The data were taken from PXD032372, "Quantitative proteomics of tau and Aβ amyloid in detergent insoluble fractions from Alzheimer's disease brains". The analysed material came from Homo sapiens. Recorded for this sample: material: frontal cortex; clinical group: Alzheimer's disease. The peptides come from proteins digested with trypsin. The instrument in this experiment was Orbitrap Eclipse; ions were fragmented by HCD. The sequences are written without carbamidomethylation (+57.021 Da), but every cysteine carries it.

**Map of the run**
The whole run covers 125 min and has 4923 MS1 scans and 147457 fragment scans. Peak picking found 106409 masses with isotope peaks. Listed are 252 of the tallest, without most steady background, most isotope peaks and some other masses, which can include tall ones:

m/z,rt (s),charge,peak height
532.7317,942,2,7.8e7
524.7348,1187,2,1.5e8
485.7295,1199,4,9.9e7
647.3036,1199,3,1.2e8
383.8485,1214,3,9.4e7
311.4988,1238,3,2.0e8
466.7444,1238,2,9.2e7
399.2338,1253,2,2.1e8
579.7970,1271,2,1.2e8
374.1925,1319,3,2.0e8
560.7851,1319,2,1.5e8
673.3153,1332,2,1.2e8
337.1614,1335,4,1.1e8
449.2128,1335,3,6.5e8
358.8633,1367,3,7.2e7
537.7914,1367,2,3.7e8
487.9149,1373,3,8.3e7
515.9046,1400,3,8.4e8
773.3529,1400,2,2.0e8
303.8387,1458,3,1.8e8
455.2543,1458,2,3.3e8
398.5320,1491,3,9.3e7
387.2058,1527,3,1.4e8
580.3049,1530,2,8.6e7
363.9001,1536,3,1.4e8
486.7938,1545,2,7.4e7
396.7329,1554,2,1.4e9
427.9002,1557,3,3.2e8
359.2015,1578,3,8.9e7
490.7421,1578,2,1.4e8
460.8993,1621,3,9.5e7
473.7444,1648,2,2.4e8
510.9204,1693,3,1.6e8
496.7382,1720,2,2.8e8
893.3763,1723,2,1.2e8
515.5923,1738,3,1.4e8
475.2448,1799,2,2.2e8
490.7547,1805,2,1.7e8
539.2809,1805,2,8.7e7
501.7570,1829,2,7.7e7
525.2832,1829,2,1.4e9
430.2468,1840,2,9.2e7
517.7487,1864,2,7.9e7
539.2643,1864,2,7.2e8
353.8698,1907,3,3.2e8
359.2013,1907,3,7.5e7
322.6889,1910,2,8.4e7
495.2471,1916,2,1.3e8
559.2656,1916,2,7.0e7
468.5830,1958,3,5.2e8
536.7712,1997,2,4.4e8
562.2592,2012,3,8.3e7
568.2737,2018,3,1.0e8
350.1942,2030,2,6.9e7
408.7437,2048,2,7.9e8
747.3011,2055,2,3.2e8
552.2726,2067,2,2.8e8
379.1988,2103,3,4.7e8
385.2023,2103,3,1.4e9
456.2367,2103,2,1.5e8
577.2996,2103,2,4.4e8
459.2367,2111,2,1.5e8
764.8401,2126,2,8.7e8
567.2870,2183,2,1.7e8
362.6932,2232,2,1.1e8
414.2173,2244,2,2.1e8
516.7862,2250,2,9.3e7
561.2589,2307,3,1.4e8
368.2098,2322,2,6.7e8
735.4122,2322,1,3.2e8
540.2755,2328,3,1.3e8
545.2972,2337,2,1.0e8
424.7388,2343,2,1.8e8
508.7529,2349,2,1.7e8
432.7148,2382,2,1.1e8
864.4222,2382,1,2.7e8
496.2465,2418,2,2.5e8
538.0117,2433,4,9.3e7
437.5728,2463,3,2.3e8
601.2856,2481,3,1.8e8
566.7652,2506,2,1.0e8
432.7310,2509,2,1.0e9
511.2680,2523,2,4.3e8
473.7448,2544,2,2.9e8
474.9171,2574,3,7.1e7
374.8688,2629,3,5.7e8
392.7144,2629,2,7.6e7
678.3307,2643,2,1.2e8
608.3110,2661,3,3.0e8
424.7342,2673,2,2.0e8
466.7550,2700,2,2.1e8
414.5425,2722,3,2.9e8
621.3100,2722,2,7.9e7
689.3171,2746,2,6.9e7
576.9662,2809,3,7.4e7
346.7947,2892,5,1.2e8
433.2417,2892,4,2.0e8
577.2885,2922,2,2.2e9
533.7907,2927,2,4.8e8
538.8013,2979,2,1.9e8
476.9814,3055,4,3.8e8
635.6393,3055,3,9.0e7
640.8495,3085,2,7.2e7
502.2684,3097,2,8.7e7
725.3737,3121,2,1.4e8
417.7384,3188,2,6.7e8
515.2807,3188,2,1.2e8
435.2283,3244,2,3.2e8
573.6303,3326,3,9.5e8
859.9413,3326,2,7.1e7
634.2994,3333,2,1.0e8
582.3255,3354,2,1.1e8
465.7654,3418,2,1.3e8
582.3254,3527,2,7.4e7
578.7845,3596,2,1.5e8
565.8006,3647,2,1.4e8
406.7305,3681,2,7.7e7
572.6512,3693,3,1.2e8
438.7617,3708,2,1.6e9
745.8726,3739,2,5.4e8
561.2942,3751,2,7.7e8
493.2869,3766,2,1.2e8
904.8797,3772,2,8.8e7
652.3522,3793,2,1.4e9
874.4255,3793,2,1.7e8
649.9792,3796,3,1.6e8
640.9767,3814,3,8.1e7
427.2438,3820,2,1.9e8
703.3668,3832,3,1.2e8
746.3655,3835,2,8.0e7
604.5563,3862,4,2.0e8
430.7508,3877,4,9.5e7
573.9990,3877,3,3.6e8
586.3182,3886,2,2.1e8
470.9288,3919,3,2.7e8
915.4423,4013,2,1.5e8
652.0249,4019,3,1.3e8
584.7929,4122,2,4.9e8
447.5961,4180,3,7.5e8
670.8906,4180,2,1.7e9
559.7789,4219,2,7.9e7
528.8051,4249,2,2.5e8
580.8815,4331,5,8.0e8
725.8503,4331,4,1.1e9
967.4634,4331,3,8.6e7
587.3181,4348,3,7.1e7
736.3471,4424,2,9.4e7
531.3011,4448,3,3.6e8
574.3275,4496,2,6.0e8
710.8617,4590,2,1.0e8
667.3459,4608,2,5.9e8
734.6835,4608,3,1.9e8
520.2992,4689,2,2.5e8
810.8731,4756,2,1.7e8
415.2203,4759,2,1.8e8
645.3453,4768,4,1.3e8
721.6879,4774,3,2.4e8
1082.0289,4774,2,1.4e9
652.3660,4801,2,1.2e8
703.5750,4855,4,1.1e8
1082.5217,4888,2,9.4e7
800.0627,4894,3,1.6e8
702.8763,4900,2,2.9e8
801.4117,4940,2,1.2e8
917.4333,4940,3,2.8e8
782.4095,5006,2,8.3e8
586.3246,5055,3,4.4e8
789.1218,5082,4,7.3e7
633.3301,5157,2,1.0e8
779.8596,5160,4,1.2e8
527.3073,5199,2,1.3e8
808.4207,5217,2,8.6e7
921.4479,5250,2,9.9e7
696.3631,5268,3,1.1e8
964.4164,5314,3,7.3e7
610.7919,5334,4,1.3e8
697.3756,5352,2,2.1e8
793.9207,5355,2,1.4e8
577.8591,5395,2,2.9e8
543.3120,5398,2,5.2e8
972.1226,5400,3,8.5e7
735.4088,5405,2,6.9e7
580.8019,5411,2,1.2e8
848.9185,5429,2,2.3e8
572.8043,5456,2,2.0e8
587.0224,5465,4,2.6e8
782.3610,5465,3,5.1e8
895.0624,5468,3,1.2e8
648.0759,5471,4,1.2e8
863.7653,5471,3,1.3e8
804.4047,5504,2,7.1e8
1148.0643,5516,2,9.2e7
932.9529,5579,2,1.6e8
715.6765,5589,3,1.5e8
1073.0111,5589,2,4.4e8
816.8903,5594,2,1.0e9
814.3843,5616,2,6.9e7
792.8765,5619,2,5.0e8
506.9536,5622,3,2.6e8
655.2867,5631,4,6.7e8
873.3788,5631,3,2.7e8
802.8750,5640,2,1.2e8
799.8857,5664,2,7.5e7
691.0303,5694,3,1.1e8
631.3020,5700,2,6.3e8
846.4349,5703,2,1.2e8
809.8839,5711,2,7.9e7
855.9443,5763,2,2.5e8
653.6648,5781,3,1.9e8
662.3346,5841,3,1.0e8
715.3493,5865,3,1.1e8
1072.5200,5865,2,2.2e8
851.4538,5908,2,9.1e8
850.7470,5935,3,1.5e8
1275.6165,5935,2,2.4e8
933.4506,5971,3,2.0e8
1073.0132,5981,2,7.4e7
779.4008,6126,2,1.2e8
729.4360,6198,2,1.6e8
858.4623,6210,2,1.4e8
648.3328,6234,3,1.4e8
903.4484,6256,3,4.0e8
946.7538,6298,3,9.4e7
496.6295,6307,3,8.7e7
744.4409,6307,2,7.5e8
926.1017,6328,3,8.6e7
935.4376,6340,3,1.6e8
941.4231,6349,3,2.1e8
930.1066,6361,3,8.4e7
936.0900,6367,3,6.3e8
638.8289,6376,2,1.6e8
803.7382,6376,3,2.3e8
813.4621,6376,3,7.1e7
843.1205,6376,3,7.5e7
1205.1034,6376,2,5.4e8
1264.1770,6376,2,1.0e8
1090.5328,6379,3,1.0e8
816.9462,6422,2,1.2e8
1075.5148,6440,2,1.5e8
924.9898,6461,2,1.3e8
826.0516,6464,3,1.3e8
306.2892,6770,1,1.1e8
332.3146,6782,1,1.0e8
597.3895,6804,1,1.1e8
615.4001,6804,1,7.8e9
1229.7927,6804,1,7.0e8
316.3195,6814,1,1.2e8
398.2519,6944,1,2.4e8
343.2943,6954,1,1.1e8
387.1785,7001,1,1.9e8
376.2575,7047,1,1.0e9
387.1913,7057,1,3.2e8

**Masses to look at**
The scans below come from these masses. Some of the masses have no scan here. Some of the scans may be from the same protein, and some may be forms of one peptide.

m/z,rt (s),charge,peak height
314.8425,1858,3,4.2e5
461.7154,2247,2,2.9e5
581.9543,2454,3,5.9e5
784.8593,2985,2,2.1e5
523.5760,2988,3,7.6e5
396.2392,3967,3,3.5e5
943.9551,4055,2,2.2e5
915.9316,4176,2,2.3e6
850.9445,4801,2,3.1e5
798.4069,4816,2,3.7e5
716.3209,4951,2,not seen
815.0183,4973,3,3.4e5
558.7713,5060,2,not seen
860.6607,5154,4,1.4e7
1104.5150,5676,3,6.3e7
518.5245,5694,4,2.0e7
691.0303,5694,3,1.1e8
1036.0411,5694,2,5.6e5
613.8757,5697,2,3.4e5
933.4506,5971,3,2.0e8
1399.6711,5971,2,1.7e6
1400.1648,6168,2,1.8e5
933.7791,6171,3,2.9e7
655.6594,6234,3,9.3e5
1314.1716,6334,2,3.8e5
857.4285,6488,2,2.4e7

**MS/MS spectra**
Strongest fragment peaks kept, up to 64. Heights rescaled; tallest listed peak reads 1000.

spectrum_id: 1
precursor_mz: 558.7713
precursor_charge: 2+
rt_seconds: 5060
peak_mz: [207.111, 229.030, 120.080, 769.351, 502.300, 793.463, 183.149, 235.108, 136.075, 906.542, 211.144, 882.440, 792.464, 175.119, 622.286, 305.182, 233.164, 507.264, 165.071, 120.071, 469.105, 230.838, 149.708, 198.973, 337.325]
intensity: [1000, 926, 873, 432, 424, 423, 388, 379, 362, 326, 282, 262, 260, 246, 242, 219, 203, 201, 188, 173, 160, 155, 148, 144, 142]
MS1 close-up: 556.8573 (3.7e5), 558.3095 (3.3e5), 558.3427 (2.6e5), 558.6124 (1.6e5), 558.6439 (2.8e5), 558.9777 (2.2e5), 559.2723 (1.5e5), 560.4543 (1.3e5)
Best hit: SFLFDMATGK
How sure: almost certain, 99%
Source protein: WD repeat-containing protein 13 (WDR13, Q9H1Z4)
Fragment ions: 120.080: F immonium; 207.111: a2; 235.108: b2; 305.182: y3; 507.264: y5; 622.286: y6; 769.351: y7; 882.440: y8

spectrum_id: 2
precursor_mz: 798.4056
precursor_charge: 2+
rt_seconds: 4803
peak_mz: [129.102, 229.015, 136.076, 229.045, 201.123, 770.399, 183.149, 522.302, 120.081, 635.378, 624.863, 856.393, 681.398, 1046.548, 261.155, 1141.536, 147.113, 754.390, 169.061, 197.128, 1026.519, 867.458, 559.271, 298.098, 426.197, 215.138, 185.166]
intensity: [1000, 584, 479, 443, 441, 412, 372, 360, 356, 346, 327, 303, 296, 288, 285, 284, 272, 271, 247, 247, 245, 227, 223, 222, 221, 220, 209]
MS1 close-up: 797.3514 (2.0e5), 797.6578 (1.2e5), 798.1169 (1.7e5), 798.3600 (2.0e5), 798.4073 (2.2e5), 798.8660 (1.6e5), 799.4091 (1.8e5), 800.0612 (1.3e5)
Best hit: none found

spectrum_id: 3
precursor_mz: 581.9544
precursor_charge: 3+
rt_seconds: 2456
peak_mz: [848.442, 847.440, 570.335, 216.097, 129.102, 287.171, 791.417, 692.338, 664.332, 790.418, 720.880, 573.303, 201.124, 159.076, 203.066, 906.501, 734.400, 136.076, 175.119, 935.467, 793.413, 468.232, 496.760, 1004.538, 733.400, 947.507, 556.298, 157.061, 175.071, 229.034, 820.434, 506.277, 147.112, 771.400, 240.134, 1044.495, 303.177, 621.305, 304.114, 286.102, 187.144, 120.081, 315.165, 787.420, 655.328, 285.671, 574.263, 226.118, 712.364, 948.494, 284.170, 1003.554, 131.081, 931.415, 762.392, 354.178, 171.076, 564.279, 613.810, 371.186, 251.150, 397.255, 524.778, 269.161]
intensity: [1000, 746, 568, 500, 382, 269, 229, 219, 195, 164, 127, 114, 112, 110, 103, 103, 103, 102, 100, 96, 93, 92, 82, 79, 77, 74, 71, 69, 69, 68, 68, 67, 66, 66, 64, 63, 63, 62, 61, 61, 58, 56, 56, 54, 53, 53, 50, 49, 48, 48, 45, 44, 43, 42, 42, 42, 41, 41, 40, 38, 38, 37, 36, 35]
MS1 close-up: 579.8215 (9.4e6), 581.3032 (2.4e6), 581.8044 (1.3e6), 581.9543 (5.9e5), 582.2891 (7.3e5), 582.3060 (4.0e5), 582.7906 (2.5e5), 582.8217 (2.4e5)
Best hit: SDTLTDSQIDRDLHK
How sure: highly likely, 90%
Source protein: Probable helicase senataxin (SETX, Q7Z333)
Fragment ions: 129.102: y1-H2O; 147.112: y1; 175.071: a2; 203.066: b2; 284.170: y2; 286.102: b3-H2O; 304.114: b3; 397.255: y3; 556.298: y9++; 613.810: y10++; 655.328: y11-H2O++; 664.332: y11++; 712.364: y12-NH3++; 720.880: y12++; 762.392: y13-H2O++; 771.400: y13++
Probable co-eluting peptide: TGGVGGYPAVGAR, 2+, precursor 581.30. Ions: 159.076: b2; 175.119: y1; 216.097: b3; 303.177: y3; 315.165: b4; 570.335: y6; 733.400: y7; 790.418: y8; 847.440: y9

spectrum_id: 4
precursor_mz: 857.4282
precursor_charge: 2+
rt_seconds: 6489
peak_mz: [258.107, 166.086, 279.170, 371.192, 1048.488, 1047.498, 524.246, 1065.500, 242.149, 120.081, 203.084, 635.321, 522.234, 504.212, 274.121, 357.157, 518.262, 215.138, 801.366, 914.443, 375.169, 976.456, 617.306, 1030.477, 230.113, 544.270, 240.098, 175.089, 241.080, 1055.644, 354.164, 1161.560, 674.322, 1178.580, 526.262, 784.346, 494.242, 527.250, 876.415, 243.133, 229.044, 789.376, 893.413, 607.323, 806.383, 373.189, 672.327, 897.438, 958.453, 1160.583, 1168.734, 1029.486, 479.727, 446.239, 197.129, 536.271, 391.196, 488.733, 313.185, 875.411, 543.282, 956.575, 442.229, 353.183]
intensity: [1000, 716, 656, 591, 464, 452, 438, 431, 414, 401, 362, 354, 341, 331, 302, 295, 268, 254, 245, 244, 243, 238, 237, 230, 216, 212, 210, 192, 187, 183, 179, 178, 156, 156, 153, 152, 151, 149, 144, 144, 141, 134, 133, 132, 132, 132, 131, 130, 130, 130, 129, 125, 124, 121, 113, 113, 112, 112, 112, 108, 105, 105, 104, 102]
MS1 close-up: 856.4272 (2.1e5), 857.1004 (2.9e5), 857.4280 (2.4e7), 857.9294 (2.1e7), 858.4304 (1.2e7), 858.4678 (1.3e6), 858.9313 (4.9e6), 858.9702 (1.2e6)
Best hit: MAATFIGNSTAIQELF
How sure: almost certain, 99%
Source protein: Tubulin beta-4A chain (TUBB4A, P04350)
Fragment ions: 120.081: F immonium; 166.086: y1; 175.089: a2; 203.084: b2; 215.138: internal EL-CO; 230.113: internal QE-CO; 240.098: internal QE-H2O; 242.149: internal IQ; 243.133: internal EL; 258.107: internal QE; 274.121: b3; 279.170: y2; 313.185: internal AIQ; 353.183: internal IQE-H2O; 357.157: b4-H2O; 371.192: internal IQE; 375.169: b4; 391.196: internal AATF; 442.229: internal AIQE; 494.242: a5; 518.262: y4-H2O; 522.234: b5; 536.271: y4; 607.323: a6; 617.306: b6-H2O; 635.321: b6; 806.383: b8; 875.411: b9-H2O; 893.413: b9; 976.456: b10-H2O; 1047.498: b11-H2O; 1065.500: b11; 1160.583: b12-H2O; 1161.560: b12-NH3; 1178.580: b12

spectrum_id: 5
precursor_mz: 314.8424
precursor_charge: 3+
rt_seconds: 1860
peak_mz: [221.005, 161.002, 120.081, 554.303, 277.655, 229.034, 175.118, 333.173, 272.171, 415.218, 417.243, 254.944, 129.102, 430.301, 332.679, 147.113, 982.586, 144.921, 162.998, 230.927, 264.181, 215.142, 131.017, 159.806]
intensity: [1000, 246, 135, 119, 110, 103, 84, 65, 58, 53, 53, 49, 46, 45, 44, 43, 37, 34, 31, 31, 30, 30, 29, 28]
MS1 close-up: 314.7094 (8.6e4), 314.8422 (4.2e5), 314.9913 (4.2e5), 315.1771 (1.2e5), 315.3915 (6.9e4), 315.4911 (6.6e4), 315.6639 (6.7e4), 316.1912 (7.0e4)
Best hit: LFQHLER
How sure: almost certain, 98%
Source protein: ATP-binding cassette sub-family A member 2 (ABCA2, Q9BZC7)
Fragment ions: 120.081: F immonium; 175.118: y1; 277.655: y4++; 332.679: y5-H2O++; 333.173: y5-NH3++; 415.218: y6++; 417.243: y3; 554.303: y4

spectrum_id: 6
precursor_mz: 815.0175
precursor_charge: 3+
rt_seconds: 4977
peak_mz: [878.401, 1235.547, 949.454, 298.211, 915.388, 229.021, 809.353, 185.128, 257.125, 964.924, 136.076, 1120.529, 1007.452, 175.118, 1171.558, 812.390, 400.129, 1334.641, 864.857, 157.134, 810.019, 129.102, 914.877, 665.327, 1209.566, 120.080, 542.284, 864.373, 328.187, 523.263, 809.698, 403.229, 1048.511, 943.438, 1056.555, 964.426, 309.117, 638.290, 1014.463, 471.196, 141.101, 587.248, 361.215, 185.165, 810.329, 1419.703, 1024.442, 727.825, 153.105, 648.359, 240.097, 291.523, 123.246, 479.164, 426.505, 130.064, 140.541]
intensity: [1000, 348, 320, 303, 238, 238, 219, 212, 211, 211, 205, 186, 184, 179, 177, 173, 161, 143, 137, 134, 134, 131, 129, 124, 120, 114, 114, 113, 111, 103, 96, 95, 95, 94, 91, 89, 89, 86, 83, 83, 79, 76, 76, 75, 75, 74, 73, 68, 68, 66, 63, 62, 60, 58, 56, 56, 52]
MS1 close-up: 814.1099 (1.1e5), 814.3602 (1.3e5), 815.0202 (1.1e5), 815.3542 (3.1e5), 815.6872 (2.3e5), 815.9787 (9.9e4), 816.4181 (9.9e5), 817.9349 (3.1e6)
Best hit: QGACVVTGSEDMCVHFFDVER
How sure: almost certain, 99%
Source protein: WD repeat-containing protein 13 (WDR13, Q9H1Z4)
Fragment ions: 120.080: F immonium; 175.118: y1; 240.097: b3-NH3; 257.125: b3; 400.129: b4-NH3; 403.229: y3; 665.327: y5; 727.825: y11++; 809.353: p-NH3+++; 812.390: y6; 864.373: y14++; 914.877: y15++; 949.454: y7; 964.426: y16++; 1048.511: y8

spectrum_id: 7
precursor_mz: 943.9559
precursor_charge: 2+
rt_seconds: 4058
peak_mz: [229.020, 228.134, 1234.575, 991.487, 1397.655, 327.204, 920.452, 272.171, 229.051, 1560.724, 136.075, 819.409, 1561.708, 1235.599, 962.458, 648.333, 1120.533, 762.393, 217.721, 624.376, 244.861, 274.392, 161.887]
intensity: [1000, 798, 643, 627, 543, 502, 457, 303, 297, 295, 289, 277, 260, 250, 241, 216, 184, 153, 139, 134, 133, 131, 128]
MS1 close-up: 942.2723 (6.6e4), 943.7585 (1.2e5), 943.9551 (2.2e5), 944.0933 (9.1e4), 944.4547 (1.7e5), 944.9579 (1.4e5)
Best hit: unassigned

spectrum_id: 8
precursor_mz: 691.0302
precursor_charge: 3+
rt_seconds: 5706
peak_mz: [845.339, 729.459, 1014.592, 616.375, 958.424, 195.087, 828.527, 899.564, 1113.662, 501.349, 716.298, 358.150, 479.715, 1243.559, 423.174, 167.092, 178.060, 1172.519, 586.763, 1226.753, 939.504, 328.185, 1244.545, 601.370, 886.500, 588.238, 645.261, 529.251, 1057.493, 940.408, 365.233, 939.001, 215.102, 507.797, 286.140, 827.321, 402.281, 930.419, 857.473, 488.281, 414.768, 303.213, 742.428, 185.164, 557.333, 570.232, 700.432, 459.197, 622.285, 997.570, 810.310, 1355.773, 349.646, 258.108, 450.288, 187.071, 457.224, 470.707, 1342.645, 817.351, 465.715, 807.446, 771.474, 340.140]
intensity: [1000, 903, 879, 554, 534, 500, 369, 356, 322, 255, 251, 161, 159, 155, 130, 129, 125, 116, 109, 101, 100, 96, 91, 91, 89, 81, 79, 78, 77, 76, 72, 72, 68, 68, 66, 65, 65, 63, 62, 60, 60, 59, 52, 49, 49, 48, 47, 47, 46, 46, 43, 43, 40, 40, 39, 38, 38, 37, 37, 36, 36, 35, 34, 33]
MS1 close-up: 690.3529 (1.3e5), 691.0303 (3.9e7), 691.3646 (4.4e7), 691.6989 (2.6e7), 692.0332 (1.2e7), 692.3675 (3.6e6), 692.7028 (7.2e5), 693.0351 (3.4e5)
Best hit: GHYTEGAELVDAVLDVVRK
How sure: almost certain, 99%
Source protein: Tubulin beta-4A chain (TUBB4A, P04350) (or a close relative)
Fragment ions: 167.092: a2; 187.071: internal EG; 195.087: b2; 215.102: internal VD; 258.108: internal EGA; 286.140: internal VDA; 303.213: y2; 328.185: internal LVD; 340.140: b3-H2O; 349.646: b7-H2O++; 358.150: b3; 365.233: y6++; 402.281: y3; 414.768: y7++; 423.174: b8++; 450.288: y8++; 457.224: internal ELVD; 459.197: b4; 470.707: b9-H2O++; 479.715: b9++; 501.349: y4; 507.797: y9++; 529.251: b10++; 557.333: y10++; 570.232: b5-H2O; 586.763: b11++; 588.238: b5; 616.375: y5; 622.285: b12++; 645.261: b6; 716.298: b7; 729.459: y6; 742.428: y14++; 828.527: y7; 845.339: b8; 857.473: y16++; 899.564: y8; 939.001: y17++; 939.504: y17++ 13C; 940.408: b9-H2O; 958.424: b9; 997.570: y9-NH3; 1014.592: y9; 1057.493: b10; 1113.662: y10; 1172.519: b11; 1226.753: y11; 1243.559: b12; 1355.773: y12

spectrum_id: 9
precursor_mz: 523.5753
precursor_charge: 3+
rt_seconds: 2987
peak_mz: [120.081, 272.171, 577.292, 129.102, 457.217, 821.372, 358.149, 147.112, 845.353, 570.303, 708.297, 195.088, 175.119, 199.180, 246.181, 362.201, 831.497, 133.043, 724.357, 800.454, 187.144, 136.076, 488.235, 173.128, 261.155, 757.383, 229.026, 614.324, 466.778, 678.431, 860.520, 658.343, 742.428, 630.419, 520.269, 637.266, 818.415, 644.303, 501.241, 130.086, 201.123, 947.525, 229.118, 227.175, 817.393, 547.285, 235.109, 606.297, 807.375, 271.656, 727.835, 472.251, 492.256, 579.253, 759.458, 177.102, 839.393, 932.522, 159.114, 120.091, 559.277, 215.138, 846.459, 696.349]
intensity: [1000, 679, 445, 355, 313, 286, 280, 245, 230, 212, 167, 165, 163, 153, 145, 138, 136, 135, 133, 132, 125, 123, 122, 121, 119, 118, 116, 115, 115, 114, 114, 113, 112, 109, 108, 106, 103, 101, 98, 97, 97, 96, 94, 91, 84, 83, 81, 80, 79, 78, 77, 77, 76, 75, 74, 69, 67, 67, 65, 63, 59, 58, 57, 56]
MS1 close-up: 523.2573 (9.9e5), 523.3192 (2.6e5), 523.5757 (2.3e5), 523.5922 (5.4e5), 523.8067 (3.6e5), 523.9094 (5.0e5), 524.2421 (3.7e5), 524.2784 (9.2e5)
Best hit: GHYVLCDFGSATNK
How sure: almost certain, 99%
Source protein: AP2-associated protein kinase 1 (AAK1, Q2M2I8)
Fragment ions: 120.081: F immonium; 129.102: y1-H2O; 130.086: y1-NH3; 133.043: C(cam) immonium; 136.076: Y immonium; 147.112: y1; 195.088: b2; 229.118: b4++; 261.155: y2; 358.149: b3; 362.201: y3; 457.217: b4; 520.269: y5; 559.277: y6-H2O; 570.303: b5; 577.292: y6; 606.297: y11++; 724.357: y7; 821.372: y8-H2O; 839.393: y8; 845.353: b7

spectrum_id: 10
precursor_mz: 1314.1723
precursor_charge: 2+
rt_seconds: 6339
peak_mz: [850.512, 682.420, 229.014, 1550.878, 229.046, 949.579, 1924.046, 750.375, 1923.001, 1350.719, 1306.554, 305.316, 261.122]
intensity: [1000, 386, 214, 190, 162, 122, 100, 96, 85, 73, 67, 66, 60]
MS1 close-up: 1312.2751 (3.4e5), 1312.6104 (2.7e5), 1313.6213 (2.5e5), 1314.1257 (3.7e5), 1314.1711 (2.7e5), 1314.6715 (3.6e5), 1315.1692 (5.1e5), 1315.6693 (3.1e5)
Best hit: LACCSLDGSISLCQLVPAPPTVLR
How sure: about even, 60%
Source protein: WD repeat-containing protein 13 (WDR13, Q9H1Z4), if the peptide is right
Fragment ions: 682.420: y6; 850.512: y8; 949.579: y9; 1550.878: y14

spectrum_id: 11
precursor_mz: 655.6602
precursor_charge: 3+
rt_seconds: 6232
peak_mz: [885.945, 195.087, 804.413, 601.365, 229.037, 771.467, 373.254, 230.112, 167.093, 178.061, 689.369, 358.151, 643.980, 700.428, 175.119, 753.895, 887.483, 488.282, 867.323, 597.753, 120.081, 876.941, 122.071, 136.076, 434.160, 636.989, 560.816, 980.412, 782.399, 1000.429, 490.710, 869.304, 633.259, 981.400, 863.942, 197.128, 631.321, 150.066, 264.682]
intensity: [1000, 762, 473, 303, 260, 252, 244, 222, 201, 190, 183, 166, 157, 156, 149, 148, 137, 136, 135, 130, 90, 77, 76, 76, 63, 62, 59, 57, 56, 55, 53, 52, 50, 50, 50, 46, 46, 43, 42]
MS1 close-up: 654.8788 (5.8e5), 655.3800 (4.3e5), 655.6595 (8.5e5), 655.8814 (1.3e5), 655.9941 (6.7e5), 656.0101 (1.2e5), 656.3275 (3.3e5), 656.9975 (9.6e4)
Relative to scan 8, this peptide measures about 106.11 Da lighter. The peaks in common include that scan's b2 and b3. Shifted by that mass, divided by the ion's charge: scan 8's y14++ to 689.369 (y13++ here), y16++ to 804.413 (y15++ here), y17++ to 885.945 (y16++ here).
Best hit: GHYTEGAELVDAVLDVVR + a sodium ion in place of a proton (+21.982 Da) (site open)
How sure: highly likely, 90%
Source protein: Tubulin beta-4A chain (TUBB4A, P04350) (or a close relative)
Fragment ions: 136.076: Y immonium; 167.093: a2; 175.119: y1; 195.087: b2; 358.151: b3; 373.254: y3; 434.160: b8++; 488.282: y4; 490.710: b9++; 597.753: b11++; 601.365: y5; 689.369: y13++; 700.428: y6; 753.895: y14++; 771.467: y7; 804.413: y15++; 867.323: b8; 876.941: y16-H2O++; 885.945: y16++; 980.412: b9

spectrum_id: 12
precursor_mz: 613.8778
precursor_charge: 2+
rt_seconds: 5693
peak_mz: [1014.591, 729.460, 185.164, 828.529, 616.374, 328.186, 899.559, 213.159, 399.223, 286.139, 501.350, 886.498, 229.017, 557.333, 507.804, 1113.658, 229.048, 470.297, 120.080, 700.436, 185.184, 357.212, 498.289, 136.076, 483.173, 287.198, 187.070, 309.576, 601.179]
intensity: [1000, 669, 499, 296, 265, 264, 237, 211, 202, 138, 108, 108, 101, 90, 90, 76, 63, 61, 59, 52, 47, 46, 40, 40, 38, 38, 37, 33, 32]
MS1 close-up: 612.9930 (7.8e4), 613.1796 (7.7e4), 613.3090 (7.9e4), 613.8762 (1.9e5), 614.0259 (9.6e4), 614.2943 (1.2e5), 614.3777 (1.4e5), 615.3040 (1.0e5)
Against scan 8, the neutral mass is about 844.33 Da lighter. The peaks in common include scan 8's y5, y6, y7, y8, y9, y9++, y10 and y10++. Moved by the same mass: scan 8's b10 to 213.159 (b2 here), b11 to 328.186 (b3 here), b12 to 399.223 (b4 here).
Best hit: LVDAVLDVVRK
How sure: almost certain, 99%
Source protein: Tubulin beta-4A chain (TUBB4A, P04350) (or a close relative)
Fragment ions: 185.164: a2; 187.070: internal DA; 213.159: b2; 286.139: internal VDA; 328.186: b3; 399.223: b4; 470.297: a5; 498.289: b5; 501.350: y4; 507.804: y9++; 557.333: y10++; 616.374: y5; 729.460: y6; 828.529: y7; 899.559: y8; 1014.591: y9; 1113.658: y10

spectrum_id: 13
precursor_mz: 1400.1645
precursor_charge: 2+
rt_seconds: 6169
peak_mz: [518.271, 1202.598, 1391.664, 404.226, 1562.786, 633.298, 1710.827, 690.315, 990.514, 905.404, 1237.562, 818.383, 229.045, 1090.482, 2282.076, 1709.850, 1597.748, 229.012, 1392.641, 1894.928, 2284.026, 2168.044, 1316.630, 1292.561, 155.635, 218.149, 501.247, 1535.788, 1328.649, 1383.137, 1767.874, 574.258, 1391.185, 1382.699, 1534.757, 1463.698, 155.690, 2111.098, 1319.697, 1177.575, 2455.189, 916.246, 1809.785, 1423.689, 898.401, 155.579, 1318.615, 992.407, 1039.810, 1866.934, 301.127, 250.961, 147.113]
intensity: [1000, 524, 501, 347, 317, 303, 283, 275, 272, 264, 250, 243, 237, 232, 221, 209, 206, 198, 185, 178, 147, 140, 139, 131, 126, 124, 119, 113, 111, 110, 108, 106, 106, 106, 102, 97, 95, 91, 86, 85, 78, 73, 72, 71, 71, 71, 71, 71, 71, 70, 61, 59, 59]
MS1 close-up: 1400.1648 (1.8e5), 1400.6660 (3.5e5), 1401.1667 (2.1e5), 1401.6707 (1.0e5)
Best hit: SGPFGQIFRPDNFVFGQSGAGN[+0.9840]NWAK
How sure: almost certain, 98%
Source protein: Tubulin beta-4A chain (TUBB4A, P04350) (or a close relative)
Fragment ions: 147.113: y1; 218.149: y2; 301.127: internal NW; 404.226: y3; 501.247: y4-NH3; 518.271: y4; 574.258: b6; 633.298: y5; 690.315: y6; 818.383: y8; 905.404: y9; 990.514: b9; 1090.482: y11; 1177.575: y21++; 1202.598: b11; 1237.562: y12; 1316.630: b12; 1318.615: y13-H2O; 1391.185: p-H2O++; 1391.664: p-NH3++; 1463.698: b13; 1562.786: b14; 1597.748: y15; 1709.850: b15; 1809.785: y17; 1866.934: a17; 1894.928: b17; 2282.076: b22

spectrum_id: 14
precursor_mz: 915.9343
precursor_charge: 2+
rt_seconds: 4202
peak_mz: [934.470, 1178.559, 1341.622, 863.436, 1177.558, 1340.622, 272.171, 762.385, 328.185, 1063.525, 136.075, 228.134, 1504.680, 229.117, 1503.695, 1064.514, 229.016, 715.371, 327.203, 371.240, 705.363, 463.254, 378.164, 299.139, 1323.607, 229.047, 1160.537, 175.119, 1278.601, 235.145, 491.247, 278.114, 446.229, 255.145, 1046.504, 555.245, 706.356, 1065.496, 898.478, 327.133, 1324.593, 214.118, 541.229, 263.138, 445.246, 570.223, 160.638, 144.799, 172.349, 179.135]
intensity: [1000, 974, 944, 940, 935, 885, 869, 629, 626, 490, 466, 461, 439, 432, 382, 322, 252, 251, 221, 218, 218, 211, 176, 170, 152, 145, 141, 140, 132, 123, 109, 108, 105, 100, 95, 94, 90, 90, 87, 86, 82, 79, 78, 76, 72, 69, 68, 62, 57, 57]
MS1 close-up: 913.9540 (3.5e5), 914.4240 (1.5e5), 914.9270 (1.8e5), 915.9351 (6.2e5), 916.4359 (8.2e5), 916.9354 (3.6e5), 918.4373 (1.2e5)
Best hit: IN[+0.9840]VYYNEATGGNYVPR
How sure: highly likely, 90%
Source protein: Tubulin beta-4A chain (TUBB4A, P04350)
Fragment ions: 136.075: Y immonium; 175.119: y1; 229.117: b2; 235.145: internal VY-CO; 255.145: y2-NH3; 263.138: internal VY; 272.171: y2; 278.114: internal YN; 299.139: internal YY-CO; 327.133: internal YY; 328.185: b3; 371.240: y3; 378.164: internal N[+0.9840]VY; 463.254: a4; 491.247: b4; 541.229: internal N[+0.9840]VYY; 570.223: internal YYNE; 705.363: y6; 762.385: y7; 863.436: y8; 934.470: y9; 1046.504: y10-NH3; 1063.525: y10; 1160.537: y11-NH3; 1177.558: y11; 1178.559: y11 13C; 1323.607: y12-NH3; 1340.622: y12; 1341.622: y12 13C; 1503.695: y13

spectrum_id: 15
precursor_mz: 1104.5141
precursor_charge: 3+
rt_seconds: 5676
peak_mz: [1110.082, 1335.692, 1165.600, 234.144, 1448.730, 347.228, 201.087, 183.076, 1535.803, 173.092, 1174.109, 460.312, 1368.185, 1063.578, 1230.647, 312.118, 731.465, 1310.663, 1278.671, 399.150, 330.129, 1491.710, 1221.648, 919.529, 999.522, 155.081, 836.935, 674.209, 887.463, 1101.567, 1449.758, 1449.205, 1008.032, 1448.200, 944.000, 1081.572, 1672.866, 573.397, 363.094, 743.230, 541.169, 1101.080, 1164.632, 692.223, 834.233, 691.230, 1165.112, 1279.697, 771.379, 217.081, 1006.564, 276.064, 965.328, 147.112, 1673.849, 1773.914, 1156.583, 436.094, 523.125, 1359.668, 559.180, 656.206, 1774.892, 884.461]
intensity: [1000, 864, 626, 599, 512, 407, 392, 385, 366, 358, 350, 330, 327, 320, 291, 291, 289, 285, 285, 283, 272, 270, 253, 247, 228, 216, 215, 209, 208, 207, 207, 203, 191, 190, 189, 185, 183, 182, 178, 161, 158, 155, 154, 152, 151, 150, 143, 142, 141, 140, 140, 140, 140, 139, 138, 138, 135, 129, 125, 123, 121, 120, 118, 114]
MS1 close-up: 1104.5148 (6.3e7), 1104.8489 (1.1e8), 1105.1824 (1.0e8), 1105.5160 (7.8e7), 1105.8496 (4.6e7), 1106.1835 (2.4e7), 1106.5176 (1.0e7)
Best hit: EAESCDCLQGFQLTHSLGGGTGSGMGTLLISK
How sure: about even, 50%
Next best: EAESCDCLQGFQLTHSLGGGTGSGMGTLLLSK (about even, 50%)
Source protein: Tubulin beta-4A chain (TUBB4A, P04350) (or a close relative)
Fragment ions (best match): 147.112: y1; 173.092: a2; 183.076: b2-H2O; 201.087: b2; 217.081: internal ES; 234.144: y2; 276.064: internal CD; 312.118: b3-H2O; 330.129: b3; 347.228: y3; 363.094: internal SCD; 399.150: b4-H2O; 436.094: internal CDC; 460.312: y4; 523.125: internal SCDC; 559.180: b5-H2O; 573.397: y5; 674.209: b6-H2O; 692.223: b6; 731.465: y7; 834.233: b7-H2O; 836.935: y18++; 887.463: y19++; 919.529: y9; 944.000: y20++; 965.328: b8; 999.522: y21-NH3++; 1006.564: y10; 1008.032: y21++; 1063.578: y11; 1081.572: y22++; 1101.080: y23-H2O++; 1101.567: y23-NH3++; 1110.082: y23++; 1164.632: y12; 1165.112: y24-H2O++; 1165.600: y24-NH3++; 1174.109: y24++; 1221.648: y13; 1230.647: y25++; 1278.671: y14; 1310.663: y26++; 1335.692: y15; 1359.668: y27-NH3++; 1368.185: y27++; 1448.200: y28++; 1491.710: y29++; 1535.803: y17; 1672.866: y18; 1773.914: y19

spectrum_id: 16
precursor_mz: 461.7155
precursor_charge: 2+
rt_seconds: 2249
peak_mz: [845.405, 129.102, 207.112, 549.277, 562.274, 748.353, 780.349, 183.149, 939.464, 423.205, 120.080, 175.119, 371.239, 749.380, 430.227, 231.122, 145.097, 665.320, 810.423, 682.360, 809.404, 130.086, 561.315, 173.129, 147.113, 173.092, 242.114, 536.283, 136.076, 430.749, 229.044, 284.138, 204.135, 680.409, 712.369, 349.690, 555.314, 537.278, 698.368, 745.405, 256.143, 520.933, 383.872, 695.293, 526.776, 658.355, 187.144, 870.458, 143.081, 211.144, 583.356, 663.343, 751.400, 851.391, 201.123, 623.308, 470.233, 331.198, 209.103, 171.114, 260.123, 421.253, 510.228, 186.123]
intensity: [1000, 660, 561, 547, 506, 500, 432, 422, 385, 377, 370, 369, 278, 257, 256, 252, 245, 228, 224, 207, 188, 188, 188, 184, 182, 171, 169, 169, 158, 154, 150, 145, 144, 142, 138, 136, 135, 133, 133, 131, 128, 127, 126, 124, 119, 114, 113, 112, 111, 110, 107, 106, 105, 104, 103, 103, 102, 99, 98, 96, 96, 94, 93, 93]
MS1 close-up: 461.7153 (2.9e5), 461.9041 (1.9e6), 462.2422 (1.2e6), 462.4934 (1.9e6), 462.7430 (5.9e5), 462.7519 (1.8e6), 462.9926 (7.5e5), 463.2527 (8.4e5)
Best hit: AADEDVFR
How sure: highly likely, 90%
Source protein: Probable helicase senataxin (SETX, Q7Z333)
Fragment ions: 120.080: F immonium; 143.081: b2; 175.119: y1; 421.253: y3; 536.283: y4; 665.320: y5; 780.349: y6; 851.391: y7
Probable co-eluting peptide: SFPIEQSSHPVR, 3+, precursor 461.90. Ions: 371.239: y3; 682.360: y6; 810.423: y7; 939.464: y8

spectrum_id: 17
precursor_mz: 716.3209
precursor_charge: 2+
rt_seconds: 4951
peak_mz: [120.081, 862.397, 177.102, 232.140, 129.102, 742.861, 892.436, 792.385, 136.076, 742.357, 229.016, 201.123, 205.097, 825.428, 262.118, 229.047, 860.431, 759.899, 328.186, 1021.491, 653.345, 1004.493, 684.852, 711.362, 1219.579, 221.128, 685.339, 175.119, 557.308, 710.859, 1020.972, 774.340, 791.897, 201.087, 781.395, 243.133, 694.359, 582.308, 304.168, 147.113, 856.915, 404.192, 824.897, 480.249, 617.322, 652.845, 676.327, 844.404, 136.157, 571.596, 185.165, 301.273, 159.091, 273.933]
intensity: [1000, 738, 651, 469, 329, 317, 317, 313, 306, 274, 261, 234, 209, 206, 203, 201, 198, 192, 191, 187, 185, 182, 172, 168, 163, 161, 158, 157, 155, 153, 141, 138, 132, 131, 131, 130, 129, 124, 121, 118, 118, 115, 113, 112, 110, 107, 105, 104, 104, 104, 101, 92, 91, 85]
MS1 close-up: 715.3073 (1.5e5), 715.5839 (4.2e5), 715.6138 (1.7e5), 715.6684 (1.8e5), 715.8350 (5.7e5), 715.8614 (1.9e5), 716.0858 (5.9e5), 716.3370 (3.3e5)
Best hit: no peptide assigned

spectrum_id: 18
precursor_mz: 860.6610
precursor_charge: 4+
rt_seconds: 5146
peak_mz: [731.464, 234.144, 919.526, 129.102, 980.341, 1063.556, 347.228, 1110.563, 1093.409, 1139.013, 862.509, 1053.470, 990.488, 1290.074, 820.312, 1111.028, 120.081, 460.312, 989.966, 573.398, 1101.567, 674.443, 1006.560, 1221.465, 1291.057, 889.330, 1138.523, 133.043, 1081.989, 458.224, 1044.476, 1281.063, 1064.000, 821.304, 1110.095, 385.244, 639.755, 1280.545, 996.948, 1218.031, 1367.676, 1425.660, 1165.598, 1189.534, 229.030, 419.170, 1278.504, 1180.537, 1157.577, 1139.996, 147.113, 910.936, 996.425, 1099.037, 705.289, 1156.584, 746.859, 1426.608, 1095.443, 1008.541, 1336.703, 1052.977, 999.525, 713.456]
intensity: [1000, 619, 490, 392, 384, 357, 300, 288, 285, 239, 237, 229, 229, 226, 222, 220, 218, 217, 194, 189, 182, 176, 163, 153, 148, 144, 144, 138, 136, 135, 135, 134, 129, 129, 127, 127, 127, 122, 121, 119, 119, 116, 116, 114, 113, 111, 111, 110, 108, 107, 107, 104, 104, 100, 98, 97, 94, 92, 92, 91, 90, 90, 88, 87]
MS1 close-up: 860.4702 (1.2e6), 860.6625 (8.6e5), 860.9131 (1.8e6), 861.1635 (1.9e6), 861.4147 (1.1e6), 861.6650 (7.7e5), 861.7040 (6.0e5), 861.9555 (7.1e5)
Best hit: KEAESCDCLQGFQLTHSLGGGTGSGMGTLLISK
How sure: about even, 50%
Next best: KEAESCDCLQGFQLTHSLGGGTGSGMGTLLLSK (about even, 50%)
Source protein: Tubulin beta-4A chain (TUBB4A, P04350) (or a close relative)
Fragment ions (best match): 120.081: F immonium; 129.102: y1-H2O; 133.043: C(cam) immonium; 147.113: y1; 234.144: y2; 347.228: y3; 385.244: internal GTLL; 458.224: b4; 460.312: y4; 573.398: y5; 639.755: b11++; 674.443: y6; 705.289: b6; 713.456: y7-H2O; 731.464: y7; 820.312: b7; 862.509: y8; 919.526: y9; 980.341: b8; 996.425: b17++; 999.525: y21-NH3++; 1006.560: y10; 1052.977: b18++; 1101.567: y23-NH3++; 1165.598: y24-NH3++; 1278.504: b11; 1280.545: b25-H2O++; 1281.063: b25-NH3++

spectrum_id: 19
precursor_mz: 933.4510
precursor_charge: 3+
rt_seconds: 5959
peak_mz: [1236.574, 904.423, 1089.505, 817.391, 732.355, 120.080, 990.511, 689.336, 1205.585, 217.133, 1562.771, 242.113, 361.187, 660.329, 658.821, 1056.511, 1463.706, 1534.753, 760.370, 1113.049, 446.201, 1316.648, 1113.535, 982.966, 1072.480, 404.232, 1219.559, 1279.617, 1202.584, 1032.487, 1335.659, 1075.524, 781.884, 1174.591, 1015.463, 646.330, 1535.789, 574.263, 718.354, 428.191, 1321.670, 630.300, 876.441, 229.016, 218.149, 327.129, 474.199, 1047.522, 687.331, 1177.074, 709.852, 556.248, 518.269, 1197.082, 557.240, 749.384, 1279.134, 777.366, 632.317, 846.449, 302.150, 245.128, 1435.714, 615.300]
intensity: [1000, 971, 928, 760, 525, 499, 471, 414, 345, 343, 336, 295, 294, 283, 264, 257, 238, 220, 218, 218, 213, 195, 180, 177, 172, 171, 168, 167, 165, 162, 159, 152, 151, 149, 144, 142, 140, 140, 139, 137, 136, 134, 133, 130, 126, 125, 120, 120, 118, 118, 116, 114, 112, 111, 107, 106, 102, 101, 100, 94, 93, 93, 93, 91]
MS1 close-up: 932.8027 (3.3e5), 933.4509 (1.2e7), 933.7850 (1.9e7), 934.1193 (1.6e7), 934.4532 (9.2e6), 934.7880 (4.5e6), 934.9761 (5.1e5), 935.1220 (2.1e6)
Relative to scan 13, this peptide measures about 0.98 Da lighter. Shared peaks include scan 13's b9, b11, b12, b13, b14, y2, y3 and y4. Moved by the same mass: scan 13's y5 to 632.317, y6 to 689.336, y8 to 817.391, y9 to 904.423, y11 to 1089.505.
Best hit: SGPFGQIFRPDNFVFGQSGAGNNWAK
How sure: almost certain, 99%
Source protein: Tubulin beta-4A chain (TUBB4A, P04350) (or a close relative)
Fragment ions: 120.080: F immonium; 217.133: internal PF-CO; 218.149: y2; 242.113: b3; 245.128: internal PF; 302.150: internal GPF; 327.129: internal PDN; 361.187: internal NFV; 404.232: y3; 428.191: b5-H2O; 446.201: b5; 474.199: internal PDNF; 518.269: y4; 556.248: b6-H2O; 557.240: b6-NH3; 574.263: b6; 632.317: y5; 658.821: b12++; 689.336: y6; 732.355: b13++; 760.370: y7; 781.884: b14++; 817.391: y8; 904.423: y9; 982.966: y18++; 990.511: b9; 1015.463: y10-NH3; 1032.487: y10; 1056.511: y19++; 1072.480: y11-NH3; 1075.524: b21-NH3++; 1089.505: y11; 1113.049: y20++; 1174.591: a11; 1177.074: y21++; 1197.082: y22-NH3++; 1202.584: b11; 1205.585: y22++; 1219.559: y12-NH3; 1236.574: y12; 1279.134: y23++; 1316.648: b12; 1335.659: y13; 1435.714: a13; 1463.706: b13; 1562.771: b14

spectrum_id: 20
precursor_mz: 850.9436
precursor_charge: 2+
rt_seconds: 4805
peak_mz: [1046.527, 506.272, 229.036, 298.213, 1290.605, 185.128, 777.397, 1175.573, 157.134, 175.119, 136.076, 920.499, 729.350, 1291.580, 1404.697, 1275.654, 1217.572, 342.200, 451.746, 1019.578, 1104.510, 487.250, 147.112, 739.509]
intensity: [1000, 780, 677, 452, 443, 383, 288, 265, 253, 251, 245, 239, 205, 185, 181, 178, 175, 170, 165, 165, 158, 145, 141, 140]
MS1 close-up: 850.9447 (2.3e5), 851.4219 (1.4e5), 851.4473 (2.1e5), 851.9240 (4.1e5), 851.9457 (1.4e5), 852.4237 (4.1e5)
Best hit: AIILDEPTAGVDPYAR
How sure: almost certain, 99%
Source protein: ATP-binding cassette sub-family A member 2 (ABCA2, Q9BZC7)
Fragment ions: 136.076: Y immonium; 157.134: a2; 175.119: y1; 185.128: b2; 298.213: b3; 342.200: internal ILD; 506.272: y4; 777.397: y7; 1046.527: y10; 1175.573: y11; 1290.605: y12

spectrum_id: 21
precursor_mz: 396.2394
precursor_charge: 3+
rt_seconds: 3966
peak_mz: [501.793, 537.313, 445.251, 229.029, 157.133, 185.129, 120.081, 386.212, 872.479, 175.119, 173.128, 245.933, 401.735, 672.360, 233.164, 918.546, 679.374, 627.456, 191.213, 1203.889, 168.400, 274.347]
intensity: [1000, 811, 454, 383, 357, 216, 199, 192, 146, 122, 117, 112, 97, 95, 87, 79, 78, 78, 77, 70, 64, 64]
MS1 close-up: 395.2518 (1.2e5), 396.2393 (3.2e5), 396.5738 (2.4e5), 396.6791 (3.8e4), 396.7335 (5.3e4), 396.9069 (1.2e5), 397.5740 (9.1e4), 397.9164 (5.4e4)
Best hit: LALSLFRPGGR
How sure: almost certain, 99%
Source protein: Splicing factor, arginine/serine-rich 19 (SCAF1, Q9H7N4)
Fragment ions: 120.081: F immonium; 157.133: a2; 175.119: y1; 185.129: b2; 386.212: y4; 401.735: y7++; 445.251: y8++; 501.793: y9++; 537.313: y10++; 672.360: y6-NH3; 872.479: y8-NH3

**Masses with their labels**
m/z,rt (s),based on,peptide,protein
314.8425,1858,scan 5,LFQHLER,ABCA2
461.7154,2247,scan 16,AADEDVFR,SETX
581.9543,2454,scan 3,SDTLTDSQIDRDLHK,SETX
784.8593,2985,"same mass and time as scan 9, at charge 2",GHYVLCDFGSATNK,AAK1
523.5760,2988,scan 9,GHYVLCDFGSATNK,AAK1
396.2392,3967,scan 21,LALSLFRPGGR,SCAF1
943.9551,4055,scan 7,no label,-
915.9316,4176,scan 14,IN[+0.9840]VYYNEATGGNYVPR,TUBB4A
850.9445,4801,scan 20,AIILDEPTAGVDPYAR,ABCA2
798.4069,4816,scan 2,no label,-
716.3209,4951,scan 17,no label,-
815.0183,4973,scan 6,QGACVVTGSEDMCVHFFDVER,WDR13
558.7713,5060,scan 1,SFLFDMATGK,WDR13
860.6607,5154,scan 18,KEAESCDCLQGFQLTHSLGGGTGSGMGTLLISK (I or L uncertain),TUBB4A (or a close relative)
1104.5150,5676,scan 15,EAESCDCLQGFQLTHSLGGGTGSGMGTLLISK (I or L uncertain),TUBB4A (or a close relative)
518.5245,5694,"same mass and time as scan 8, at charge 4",GHYTEGAELVDAVLDVVRK,TUBB4A (or a close relative)
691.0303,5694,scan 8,GHYTEGAELVDAVLDVVRK,TUBB4A (or a close relative)
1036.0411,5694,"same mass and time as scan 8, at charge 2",GHYTEGAELVDAVLDVVRK,TUBB4A (or a close relative)
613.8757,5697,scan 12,LVDAVLDVVRK,TUBB4A (or a close relative)
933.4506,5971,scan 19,SGPFGQIFRPDNFVFGQSGAGNNWAK,TUBB4A (or a close relative)
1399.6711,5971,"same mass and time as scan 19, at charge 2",SGPFGQIFRPDNFVFGQSGAGNNWAK,TUBB4A (or a close relative)
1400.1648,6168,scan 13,SGPFGQIFRPDNFVFGQSGAGN[+0.9840]NWAK,TUBB4A (or a close relative)
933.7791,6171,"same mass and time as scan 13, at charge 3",SGPFGQIFRPDNFVFGQSGAGN[+0.9840]NWAK,TUBB4A (or a close relative)
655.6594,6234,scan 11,"GHYTEGAELVDAVLDVVR plus a sodium ion in place of a proton (+21.982 Da), site not determined",TUBB4A (or a close relative)
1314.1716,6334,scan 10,LACCSLDGSISLCQLVPAPPTVLR (uncertain),"WDR13, if the peptide is right"
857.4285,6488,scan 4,MAATFIGNSTAIQELF,TUBB4A

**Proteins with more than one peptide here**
- Scans 1 and 6: 2 peptides of WD repeat-containing protein 13 (WDR13, Q9H1Z4). These scans cover residues 330-339 and 420-440 of its 485 residues. Scan 10 may belong here too.
- Scans 3 and 16: 2 peptides of Probable helicase senataxin (SETX, Q7Z333). These scans cover residues 950-964 and 1573-1580 of its 2677 residues.
- Scans 4, 8, 11, 12, 13, 14, 15, 18 and 19: 8 peptides of Tubulin beta-4A chain (TUBB4A, P04350). These scans cover residues 47-62, 78-154 and 363-378 of its 444 residues. 6 of the peptides could also come from a close relative.
- Scans 5 and 20: 2 peptides of ATP-binding cassette sub-family A member 2 (ABCA2, Q9BZC7). These scans cover residues 1143-1158 and 1291-1297 of its 2435 residues.